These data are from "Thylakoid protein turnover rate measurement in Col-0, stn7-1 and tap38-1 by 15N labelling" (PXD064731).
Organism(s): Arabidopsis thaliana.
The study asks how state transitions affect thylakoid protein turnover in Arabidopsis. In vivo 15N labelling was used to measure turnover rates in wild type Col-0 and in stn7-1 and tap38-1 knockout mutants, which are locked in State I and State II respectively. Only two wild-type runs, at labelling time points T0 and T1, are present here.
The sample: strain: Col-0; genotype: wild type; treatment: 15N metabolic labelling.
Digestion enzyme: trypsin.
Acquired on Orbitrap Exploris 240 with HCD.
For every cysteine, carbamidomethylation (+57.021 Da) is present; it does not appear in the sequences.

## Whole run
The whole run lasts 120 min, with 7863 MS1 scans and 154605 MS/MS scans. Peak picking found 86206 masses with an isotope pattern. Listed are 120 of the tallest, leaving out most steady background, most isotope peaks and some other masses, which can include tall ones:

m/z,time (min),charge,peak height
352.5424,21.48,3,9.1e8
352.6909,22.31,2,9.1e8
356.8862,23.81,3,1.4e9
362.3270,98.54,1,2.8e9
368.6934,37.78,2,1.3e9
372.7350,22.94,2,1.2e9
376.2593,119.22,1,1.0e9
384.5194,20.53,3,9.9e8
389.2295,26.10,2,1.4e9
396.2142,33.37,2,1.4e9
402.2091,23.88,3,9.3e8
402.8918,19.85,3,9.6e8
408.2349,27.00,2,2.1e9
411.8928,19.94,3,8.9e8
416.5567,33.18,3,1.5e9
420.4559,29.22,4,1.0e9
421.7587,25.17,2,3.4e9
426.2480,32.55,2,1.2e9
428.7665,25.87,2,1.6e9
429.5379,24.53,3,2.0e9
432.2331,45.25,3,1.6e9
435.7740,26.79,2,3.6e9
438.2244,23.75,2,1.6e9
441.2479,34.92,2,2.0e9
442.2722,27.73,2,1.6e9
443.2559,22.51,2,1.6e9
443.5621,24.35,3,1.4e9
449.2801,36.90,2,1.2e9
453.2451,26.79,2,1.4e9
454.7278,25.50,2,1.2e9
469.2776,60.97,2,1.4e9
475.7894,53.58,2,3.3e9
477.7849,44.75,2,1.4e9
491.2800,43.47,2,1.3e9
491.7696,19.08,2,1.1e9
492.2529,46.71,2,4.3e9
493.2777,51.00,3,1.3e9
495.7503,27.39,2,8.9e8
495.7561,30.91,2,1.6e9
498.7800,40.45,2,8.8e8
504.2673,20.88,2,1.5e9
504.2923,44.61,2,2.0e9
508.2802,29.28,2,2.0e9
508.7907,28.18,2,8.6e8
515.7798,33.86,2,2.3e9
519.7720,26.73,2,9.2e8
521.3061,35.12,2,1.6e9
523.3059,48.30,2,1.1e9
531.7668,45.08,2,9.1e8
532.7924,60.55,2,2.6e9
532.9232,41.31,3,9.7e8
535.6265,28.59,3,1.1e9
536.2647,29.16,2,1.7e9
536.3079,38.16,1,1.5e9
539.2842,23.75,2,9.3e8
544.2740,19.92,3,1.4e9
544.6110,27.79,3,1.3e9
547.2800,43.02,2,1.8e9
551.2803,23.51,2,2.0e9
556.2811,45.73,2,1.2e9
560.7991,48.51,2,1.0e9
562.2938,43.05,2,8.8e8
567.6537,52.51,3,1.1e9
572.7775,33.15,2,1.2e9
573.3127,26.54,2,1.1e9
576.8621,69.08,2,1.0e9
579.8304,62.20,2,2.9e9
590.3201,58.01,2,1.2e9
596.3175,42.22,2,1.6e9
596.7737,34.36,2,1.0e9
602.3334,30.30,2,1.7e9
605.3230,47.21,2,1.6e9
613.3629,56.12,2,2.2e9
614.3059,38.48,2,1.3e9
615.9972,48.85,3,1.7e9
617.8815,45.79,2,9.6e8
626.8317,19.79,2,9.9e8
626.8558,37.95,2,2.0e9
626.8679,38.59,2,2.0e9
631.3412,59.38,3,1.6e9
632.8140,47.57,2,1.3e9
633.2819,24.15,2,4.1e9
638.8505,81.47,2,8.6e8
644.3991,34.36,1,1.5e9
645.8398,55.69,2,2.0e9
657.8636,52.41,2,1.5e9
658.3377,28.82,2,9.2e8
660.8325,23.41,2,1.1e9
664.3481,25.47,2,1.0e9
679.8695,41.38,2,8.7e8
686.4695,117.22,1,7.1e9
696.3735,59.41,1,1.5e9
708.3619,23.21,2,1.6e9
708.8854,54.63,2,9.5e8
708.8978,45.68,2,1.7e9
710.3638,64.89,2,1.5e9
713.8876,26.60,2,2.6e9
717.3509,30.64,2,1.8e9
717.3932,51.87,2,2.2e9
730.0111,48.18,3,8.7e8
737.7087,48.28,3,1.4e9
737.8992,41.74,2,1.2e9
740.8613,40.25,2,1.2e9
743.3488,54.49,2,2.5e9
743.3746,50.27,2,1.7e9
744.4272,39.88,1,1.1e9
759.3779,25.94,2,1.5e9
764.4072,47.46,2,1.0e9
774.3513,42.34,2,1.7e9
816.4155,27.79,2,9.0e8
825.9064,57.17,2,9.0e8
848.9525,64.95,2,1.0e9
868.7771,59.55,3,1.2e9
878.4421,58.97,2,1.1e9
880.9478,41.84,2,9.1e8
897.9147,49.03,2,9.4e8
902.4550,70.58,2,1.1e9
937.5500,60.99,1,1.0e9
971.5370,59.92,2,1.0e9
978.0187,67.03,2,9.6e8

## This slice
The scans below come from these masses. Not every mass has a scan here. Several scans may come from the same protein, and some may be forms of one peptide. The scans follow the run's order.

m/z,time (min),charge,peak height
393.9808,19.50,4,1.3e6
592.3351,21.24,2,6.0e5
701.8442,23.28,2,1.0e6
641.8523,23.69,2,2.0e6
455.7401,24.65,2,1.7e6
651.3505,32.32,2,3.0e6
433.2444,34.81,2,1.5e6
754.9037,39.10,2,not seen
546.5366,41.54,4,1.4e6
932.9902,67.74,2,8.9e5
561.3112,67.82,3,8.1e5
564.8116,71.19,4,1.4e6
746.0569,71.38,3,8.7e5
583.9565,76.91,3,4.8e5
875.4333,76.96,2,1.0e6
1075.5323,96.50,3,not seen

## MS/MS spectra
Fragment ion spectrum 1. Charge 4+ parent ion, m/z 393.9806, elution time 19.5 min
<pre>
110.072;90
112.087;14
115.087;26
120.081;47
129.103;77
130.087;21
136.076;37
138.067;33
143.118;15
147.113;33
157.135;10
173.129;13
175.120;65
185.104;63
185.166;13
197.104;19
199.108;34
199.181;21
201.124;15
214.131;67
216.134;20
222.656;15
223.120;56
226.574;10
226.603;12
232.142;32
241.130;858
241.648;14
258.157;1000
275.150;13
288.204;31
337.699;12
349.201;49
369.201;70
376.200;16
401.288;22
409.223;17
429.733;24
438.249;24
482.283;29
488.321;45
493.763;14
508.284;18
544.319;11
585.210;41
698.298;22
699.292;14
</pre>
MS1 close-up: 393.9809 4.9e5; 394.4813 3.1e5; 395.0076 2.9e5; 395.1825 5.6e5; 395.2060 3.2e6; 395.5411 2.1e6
First choice: KIHVHNEQVSLIR [0.90]
What each peak is: 110.07 (H immonium), 175.12 (y1), 488.32 (y4), 288.20 (y2), 429.73 (b7++), 401.29 (y3), 493.76 (b8++), 112.09 (R-NH3 immonium)

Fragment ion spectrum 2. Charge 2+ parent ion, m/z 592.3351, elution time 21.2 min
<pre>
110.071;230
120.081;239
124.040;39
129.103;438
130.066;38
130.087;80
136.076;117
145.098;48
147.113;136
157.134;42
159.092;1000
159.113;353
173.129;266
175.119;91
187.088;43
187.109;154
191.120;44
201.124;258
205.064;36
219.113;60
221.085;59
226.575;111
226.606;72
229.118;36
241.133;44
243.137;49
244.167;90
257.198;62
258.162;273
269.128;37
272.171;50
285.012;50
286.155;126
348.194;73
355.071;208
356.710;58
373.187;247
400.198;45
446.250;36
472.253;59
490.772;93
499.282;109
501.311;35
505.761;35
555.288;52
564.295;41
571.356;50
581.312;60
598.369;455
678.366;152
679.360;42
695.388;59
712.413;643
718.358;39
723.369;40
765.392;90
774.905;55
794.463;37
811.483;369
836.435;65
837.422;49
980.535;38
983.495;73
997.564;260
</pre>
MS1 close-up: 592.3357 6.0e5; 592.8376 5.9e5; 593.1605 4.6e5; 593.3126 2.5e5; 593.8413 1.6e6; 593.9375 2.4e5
First choice: SVWVNPTRPK [0.99]
What each peak is: 159.09 (W immonium), 712.41 (y6), 598.37 (y5), 129.10 (y1-H2O), 811.48 (y7), 159.11 (a2), 258.16 (VW-CO internal), 997.56 (y8), 373.19 (b3), 187.11 (b2), 147.11 (y1), 286.16 (VW internal), 499.28 (y8++), 490.77 (y8-NH3++), 244.17 (y2), 130.09 (y1-NH3), 348.19 (y6-NH3++), 472.25 (b4), 695.39 (y6-NH3), 356.71 (y6++), 400.20 (WVN internal), 980.54 (y8-NH3), 794.46 (y7-NH3), 501.31 (y4)

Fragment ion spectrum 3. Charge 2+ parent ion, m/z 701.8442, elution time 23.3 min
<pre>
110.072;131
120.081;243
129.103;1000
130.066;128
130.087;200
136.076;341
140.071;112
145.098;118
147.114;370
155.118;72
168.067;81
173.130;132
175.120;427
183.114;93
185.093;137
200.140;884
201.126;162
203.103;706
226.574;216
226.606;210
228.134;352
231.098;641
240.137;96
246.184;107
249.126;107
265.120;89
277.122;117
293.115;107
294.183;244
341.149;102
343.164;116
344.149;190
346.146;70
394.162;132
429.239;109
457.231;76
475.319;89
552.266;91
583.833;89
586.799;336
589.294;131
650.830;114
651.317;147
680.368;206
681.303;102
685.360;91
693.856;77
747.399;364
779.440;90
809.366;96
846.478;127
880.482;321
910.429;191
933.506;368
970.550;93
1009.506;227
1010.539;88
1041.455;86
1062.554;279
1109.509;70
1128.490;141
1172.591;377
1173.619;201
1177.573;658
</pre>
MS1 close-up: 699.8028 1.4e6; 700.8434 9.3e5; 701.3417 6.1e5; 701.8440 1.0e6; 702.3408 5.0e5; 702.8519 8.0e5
First choice: TEYETVKEEFK [0.99]
What each peak is: 129.10 (y1-H2O), 203.10 (a2), 231.10 (b2), 1172.59 (y9), 147.11 (y1), 136.08 (Y immonium), 586.80 (y9++), 880.48 (y7), 294.18 (y2), 120.08 (F immonium), 680.37 (y5), 130.09 (y1-NH3), 651.32 (y10++), 394.16 (b3), 552.27 (y4), 779.44 (y6), 1109.51 (b9)

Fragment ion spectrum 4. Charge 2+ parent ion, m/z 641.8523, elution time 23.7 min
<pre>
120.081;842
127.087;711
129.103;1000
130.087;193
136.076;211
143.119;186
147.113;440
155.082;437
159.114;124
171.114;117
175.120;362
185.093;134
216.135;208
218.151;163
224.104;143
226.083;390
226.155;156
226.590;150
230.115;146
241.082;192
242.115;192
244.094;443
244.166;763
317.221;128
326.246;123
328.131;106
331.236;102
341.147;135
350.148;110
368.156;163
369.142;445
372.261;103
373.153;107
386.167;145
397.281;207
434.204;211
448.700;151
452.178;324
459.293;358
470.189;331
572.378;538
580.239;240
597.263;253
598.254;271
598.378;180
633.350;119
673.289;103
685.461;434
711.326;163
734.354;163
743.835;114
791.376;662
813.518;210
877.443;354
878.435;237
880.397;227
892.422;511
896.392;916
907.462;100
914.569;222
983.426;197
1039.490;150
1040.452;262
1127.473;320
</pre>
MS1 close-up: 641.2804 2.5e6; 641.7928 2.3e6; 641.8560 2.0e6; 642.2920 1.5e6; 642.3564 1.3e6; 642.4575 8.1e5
First choice: (pyro)-QEQTQILSKPK [0.99]
What each peak is: 129.10 (y1-H2O), 244.17 (y2), 572.38 (y5), 369.14 (b3), 147.11 (y1), 685.46 (y6), 459.29 (y4), 470.19 (b4), 452.18 (b4-H2O), 580.24 (b5-H2O), 914.57 (y8), 813.52 (y7), 130.09 (y1-NH3), 241.08 (b2), 711.33 (b6), 226.16 (y2-H2O), 341.15 (a3), 372.26 (y3)

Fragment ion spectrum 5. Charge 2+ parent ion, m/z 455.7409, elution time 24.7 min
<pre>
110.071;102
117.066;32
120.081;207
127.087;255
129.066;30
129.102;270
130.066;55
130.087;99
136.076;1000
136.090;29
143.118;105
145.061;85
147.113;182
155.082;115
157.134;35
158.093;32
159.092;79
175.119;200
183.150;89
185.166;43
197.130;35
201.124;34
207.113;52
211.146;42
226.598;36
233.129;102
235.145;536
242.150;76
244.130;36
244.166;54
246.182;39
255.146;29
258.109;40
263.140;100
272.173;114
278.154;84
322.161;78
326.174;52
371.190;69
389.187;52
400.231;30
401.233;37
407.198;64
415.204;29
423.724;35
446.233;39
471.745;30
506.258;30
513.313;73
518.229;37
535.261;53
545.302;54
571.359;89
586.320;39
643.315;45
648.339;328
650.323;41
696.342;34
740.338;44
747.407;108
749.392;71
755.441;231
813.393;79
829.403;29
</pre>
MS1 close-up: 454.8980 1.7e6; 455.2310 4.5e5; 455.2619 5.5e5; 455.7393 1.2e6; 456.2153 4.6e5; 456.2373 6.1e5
First choice: YVLQEMK [0.99]
What each peak is: 136.08 (Y immonium), 235.15 (a2), 648.34 (y5), 129.10 (y1-H2O), 147.11 (y1), 747.41 (y6), 263.14 (b2), 130.09 (y1-NH3), 278.15 (y2), 242.15 (LQ internal), 407.20 (y3), 535.26 (y4), 389.19 (y3-H2O), 258.11 (QE internal), 518.23 (y4-NH3)

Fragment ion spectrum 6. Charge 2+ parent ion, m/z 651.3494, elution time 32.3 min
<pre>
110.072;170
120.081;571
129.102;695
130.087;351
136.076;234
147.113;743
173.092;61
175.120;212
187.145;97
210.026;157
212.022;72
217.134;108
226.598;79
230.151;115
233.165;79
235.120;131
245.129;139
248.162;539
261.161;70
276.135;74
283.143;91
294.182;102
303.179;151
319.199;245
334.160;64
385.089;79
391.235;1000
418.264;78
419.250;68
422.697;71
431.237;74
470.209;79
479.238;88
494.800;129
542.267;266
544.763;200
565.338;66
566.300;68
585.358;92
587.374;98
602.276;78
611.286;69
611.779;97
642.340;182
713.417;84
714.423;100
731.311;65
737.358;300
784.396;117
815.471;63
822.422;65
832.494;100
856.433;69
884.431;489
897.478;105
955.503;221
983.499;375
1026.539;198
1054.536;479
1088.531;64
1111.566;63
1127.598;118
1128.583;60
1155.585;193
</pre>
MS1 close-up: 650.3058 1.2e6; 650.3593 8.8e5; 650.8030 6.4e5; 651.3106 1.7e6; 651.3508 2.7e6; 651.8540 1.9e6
First choice: (pyro)-QSDRPGIFVATK [0.99]
What each peak is: 147.11 (y1), 129.10 (y1-H2O), 120.08 (F immonium), 248.16 (y2), 884.43 (b8), 1054.54 (b10), 983.50 (b9), 130.09 (y1-NH3), 737.36 (b7), 319.20 (y3), 955.50 (a9), 1026.54 (a10), 1155.59 (b11), 642.34 (parent-H2O++), 494.80 (y9++), 230.15 (y2-H2O), 832.49 (y8), 233.17 (IF-CO internal), 418.26 (y4), 261.16 (IF internal), 856.43 (a8), 565.34 (y5), 815.47 (y8-NH3), 173.09 (AT internal)

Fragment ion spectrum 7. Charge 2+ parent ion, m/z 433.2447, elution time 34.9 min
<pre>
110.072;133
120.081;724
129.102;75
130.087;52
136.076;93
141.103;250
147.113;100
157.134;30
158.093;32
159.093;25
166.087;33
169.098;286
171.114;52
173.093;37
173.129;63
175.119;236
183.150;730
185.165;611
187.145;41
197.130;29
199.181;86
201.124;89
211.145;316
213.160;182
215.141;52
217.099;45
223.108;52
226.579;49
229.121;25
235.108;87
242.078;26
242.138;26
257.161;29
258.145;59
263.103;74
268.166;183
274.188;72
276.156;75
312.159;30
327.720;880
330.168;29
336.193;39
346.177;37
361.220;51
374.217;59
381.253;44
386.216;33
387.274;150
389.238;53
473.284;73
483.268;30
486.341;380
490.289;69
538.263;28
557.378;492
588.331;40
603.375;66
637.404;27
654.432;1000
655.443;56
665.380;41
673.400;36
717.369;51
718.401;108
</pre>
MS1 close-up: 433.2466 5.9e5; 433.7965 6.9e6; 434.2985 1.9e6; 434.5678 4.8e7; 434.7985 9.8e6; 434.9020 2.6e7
First choice: FDITIEK [0.90]
What each peak is: 120.08 (F immonium), 718.40 (y6), 147.11 (y1), 235.11 (a2), 276.16 (y2), 129.10 (y1-H2O), 263.10 (b2), 490.29 (y4), 603.38 (y5), 258.15 (y2-H2O), 389.24 (y3), 130.09 (y1-NH3)

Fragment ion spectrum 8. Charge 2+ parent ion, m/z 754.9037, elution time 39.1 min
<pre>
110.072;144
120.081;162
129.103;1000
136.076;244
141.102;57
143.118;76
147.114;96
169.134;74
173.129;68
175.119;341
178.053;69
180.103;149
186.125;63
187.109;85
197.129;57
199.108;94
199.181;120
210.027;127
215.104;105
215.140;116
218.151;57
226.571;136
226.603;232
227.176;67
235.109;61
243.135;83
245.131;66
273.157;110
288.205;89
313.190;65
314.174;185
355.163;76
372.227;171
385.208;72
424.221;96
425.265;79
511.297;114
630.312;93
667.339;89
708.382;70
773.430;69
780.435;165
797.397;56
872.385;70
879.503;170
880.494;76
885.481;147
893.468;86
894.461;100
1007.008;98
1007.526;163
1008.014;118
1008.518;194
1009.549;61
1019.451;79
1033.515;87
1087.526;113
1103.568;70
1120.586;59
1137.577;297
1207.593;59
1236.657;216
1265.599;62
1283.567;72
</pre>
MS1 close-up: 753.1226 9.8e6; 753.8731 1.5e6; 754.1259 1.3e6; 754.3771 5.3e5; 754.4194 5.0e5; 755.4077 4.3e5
First choice: SGKVEEVLSLYER [0.99]
What each peak is: 175.12 (y1), 1137.58 (y9), 136.08 (Y immonium), 1236.66 (y10), 1008.52 (y8), 372.23 (b4), 879.50 (y7), 780.44 (y6), 273.16 (b3), 630.31 (b6), 667.34 (y5)

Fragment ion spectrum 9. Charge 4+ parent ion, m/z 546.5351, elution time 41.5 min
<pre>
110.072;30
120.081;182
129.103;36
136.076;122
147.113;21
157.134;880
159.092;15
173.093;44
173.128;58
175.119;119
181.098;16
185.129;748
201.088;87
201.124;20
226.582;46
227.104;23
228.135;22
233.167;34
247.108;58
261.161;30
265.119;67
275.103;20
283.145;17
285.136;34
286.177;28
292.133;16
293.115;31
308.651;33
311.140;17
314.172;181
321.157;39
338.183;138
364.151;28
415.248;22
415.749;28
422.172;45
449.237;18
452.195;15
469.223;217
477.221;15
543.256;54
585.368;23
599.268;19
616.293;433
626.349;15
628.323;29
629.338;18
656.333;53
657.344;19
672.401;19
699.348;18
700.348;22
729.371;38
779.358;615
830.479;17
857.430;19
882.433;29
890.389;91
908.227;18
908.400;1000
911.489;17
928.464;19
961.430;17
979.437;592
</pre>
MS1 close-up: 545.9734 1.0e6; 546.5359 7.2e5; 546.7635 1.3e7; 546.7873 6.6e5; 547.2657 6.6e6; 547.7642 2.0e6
First choice: RQEELPELFLAQTGTGTHR [0.90]
What each peak is: 120.08 (F immonium), 175.12 (y1), 543.26 (b4), 656.33 (b5), 729.37 (y7), 110.07 (H immonium), 628.32 (y6), 882.43 (b7), 928.46 (y9), 857.43 (y8)

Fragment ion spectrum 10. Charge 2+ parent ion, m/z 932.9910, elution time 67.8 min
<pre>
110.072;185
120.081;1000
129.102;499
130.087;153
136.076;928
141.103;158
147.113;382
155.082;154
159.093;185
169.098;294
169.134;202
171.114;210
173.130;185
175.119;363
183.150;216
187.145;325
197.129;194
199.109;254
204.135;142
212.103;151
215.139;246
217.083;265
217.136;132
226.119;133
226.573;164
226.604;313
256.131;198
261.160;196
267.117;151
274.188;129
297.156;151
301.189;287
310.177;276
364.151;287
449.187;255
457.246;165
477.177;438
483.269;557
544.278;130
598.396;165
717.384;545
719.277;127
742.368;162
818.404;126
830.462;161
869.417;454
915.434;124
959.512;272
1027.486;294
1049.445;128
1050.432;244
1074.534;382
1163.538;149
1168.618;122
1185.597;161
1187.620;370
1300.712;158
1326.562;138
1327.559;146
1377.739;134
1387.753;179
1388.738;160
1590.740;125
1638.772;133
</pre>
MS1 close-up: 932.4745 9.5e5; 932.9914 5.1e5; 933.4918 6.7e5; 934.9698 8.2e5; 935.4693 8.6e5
First choice: SEFLSLLDEIPHPPNR isolated at M+1 [0.99]
What each peak is: 120.08 (F immonium), 483.27 (y4), 717.38 (y6), 1074.53 (y9), 1187.62 (y10), 175.12 (y1), 364.15 (b3), 959.51 (y8), 217.08 (b2), 110.07 (H immonium), 1387.75 (y12), 830.46 (y7), 1300.71 (y11)

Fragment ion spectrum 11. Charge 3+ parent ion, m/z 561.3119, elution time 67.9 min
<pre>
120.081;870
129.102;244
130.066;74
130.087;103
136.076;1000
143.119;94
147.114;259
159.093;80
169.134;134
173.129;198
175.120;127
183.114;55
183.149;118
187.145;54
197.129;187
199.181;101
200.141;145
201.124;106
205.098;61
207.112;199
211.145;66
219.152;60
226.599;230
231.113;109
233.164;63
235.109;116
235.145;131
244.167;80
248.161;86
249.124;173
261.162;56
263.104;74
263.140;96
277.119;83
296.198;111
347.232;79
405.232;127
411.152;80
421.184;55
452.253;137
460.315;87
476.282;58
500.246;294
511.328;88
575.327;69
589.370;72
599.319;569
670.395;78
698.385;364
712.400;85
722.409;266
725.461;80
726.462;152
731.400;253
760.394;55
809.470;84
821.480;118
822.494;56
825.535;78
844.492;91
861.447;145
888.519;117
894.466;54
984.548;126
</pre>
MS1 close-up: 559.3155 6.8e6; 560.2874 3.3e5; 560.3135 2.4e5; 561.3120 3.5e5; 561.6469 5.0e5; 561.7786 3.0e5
First choice: RIDDVVYVFDLSIK [0.99]
What each peak is: 136.08 (Y immonium), 120.08 (F immonium), 599.32 (b5), 698.39 (b6), 500.25 (b4), 722.41 (y6), 147.11 (y1), 129.10 (y1-H2O), 173.13 (LS-CO internal), 861.45 (b7), 235.15 (VY-CO internal), 984.55 (y8), 821.48 (y7), 235.11 (FD-CO internal), 201.12 (LS internal), 130.09 (y1-NH3), 263.14 (VY internal), 460.32 (y4), 347.23 (y3), 670.40 (a6), 263.10 (FD internal), 183.11 (LS-H2O internal)

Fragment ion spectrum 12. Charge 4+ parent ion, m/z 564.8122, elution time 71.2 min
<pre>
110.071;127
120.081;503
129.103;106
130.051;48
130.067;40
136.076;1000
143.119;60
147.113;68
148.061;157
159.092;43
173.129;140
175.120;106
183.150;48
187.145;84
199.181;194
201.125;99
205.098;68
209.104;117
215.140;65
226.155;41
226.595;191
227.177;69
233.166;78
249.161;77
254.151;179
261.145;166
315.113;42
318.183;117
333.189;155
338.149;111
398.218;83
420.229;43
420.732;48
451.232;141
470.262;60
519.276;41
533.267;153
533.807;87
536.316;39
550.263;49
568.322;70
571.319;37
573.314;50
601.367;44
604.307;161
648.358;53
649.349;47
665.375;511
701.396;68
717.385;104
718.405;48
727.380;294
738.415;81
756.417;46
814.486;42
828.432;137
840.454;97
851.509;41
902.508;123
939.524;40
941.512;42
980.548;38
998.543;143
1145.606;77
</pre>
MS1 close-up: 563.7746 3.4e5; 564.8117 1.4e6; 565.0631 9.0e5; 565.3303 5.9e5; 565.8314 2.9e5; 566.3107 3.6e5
First choice: AHELLYLGTLFGLYPGLHNK [0.99]
What each peak is: 136.08 (Y immonium), 665.38 (y6), 120.08 (F immonium), 727.38 (b6), 199.18 (LL-CO internal), 333.19 (y6++), 998.54 (b9), 451.23 (b4), 828.43 (y7), 110.07 (H immonium), 209.10 (b2), 318.18 (LFG internal), 338.15 (b3), 129.10 (y1-H2O), 840.45 (b7), 187.15 (TL-CO internal), 398.22 (y3), 1145.61 (y10), 568.32 (y5), 227.18 (LL internal), 147.11 (y1), 205.10 (FG internal), 215.14 (TL internal), 648.36 (y6-NH3), 573.31 (y10++), 420.73 (b7++), 649.35 (b12-H2O++), 756.42 (y14-H2O++), 420.23 (y11+++), 941.51 (y8)

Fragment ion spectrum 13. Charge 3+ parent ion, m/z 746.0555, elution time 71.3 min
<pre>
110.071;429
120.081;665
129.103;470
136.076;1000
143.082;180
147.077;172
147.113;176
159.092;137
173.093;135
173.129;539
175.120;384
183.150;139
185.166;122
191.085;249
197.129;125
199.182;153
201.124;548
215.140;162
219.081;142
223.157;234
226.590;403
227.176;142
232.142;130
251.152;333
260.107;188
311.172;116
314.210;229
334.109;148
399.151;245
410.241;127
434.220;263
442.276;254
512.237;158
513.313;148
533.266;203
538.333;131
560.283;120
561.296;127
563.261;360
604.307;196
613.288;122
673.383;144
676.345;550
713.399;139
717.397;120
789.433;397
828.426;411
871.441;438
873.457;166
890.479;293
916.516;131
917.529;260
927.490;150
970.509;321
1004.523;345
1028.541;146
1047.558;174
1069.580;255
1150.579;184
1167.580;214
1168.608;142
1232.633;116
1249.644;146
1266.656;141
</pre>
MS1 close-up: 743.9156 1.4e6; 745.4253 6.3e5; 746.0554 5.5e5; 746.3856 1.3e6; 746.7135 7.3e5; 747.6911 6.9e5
First choice: SMDVKPNVVVYNTLLEAMGR [0.99]
What each peak is: 136.08 (Y immonium), 676.35 (y6), 871.44 (b8), 789.43 (y7), 175.12 (y1), 563.26 (y5), 1004.52 (y9), 970.51 (b9), 890.48 (y8), 434.22 (y4), 1069.58 (b10), 191.09 (a2), 1167.58 (y10), 873.46 (y8-NH3), 334.11 (b3), 1249.64 (y11-NH3), 219.08 (b2), 1266.66 (y11), 232.14 (y2), 410.24 (PNVV internal), 1232.63 (b11), 311.17 (PNV internal)
Looks chimeric with: VCTDSTFLITATVDEAAPGLR [z=3] - 260.11 (b2), 442.28 (y4), 513.31 (y5), 713.40 (y7), 828.43 (y8), 927.49 (y9), 1028.54 (y10)

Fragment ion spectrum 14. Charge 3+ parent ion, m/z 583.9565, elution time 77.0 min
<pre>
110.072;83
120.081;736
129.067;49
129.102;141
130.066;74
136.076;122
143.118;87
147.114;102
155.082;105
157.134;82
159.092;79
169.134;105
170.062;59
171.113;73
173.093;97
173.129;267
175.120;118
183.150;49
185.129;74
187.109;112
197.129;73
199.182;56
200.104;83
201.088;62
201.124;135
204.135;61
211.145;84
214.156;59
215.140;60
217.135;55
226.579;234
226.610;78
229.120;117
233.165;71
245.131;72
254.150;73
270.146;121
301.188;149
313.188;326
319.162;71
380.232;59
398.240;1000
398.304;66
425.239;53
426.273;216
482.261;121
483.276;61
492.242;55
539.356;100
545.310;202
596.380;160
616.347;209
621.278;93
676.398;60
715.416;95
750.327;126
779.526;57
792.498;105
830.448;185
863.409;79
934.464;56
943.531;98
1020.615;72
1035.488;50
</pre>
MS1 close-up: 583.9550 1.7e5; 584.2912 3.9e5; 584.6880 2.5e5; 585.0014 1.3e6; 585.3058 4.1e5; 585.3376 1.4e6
First choice: SLSVGAAETALEEWMR [0.90]
What each peak is: 173.13 (a2), 201.12 (b2), 750.33 (y5), 270.15 (b3-H2O), 175.12 (y1), 621.28 (y4), 159.09 (W immonium), 863.41 (y6), 934.46 (y7), 492.24 (y3), 1035.49 (y8)

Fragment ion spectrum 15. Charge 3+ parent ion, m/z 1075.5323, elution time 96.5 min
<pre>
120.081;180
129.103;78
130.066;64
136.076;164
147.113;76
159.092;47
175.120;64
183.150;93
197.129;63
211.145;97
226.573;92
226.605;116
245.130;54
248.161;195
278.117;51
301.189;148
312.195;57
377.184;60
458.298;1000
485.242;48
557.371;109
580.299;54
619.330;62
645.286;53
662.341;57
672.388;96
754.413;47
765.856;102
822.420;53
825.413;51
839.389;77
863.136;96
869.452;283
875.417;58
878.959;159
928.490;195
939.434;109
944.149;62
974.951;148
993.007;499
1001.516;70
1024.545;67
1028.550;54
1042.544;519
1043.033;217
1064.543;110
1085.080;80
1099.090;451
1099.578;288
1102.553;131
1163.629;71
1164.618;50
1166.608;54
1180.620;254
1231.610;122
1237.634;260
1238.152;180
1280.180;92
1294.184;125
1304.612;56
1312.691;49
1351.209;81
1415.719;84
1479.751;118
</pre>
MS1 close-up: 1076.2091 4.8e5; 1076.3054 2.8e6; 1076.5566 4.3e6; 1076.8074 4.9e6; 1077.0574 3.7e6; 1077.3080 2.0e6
First choice: (pyro)-QVNIYSHHINDPEFAEALVASFLEICPK [0.90]
What each peak is: 120.08 (F immonium), 136.08 (Y immonium), 974.95 (b17++), 1064.54 (y9), 939.43 (b16++), 765.86 (b13++), 129.10 (y1-H2O), 839.39 (b14++), 147.11 (y1), 1163.63 (y10), 1304.61 (b11)

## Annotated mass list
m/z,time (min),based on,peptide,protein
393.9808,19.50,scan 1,KIHVHNEQVSLIR,AT5G66420 protein (Q9FJZ7)
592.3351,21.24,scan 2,SVWVNPTRPK,At5g46580
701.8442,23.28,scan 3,TEYETVKEEFK,At5g46580
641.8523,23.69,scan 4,(pyro)-QEQTQILSKPK,At5g46580
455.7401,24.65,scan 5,YVLQEMK,At5g46580
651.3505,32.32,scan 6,(pyro)-QSDRPGIFVATK,At5g46580
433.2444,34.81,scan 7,FDITIEK,AT5G66420 protein (Q9FJZ7)
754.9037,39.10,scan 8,SGKVEEVLSLYER,At5g46580
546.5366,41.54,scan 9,RQEELPELFLAQTGTGTHR,At5g46580
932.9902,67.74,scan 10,SEFLSLLDEIPHPPNR isolated at M+1,At5g46580
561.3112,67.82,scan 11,RIDDVVYVFDLSIK,At5g46580
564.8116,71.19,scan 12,AHELLYLGTLFGLYPGLHNK,At5g46580
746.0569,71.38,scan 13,SMDVKPNVVVYNTLLEAMGR,At5g46580
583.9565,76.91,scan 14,SLSVGAAETALEEWMR,At5g46580
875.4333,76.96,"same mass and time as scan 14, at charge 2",SLSVGAAETALEEWMR,At5g46580
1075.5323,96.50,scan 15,(pyro)-QVNIYSHHINDPEFAEALVASFLEICPK,AT5G66420 protein (Q9FJZ7)

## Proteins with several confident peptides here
- Scans 1, 7 and 15: 3 peptides of AT5G66420 protein (At5g66420, Q9FJZ7). These scans cover residues 290-296, 326-338 and 405-432 of its 754 residues.
- Scans 2, 3, 4, 5, 6, 8, 9, 10, 11, 12, 13 and 14: 12 peptides of Pentatricopeptide repeat-containing protein At5g46580, chloroplastic (At5g46580, Q9LS25). These scans cover residues 79-99, 138-153, 269-281, 312-338, 482-495, 547-557, 588-607, 618-633, 641-659 and 681-692 of its 711 residues.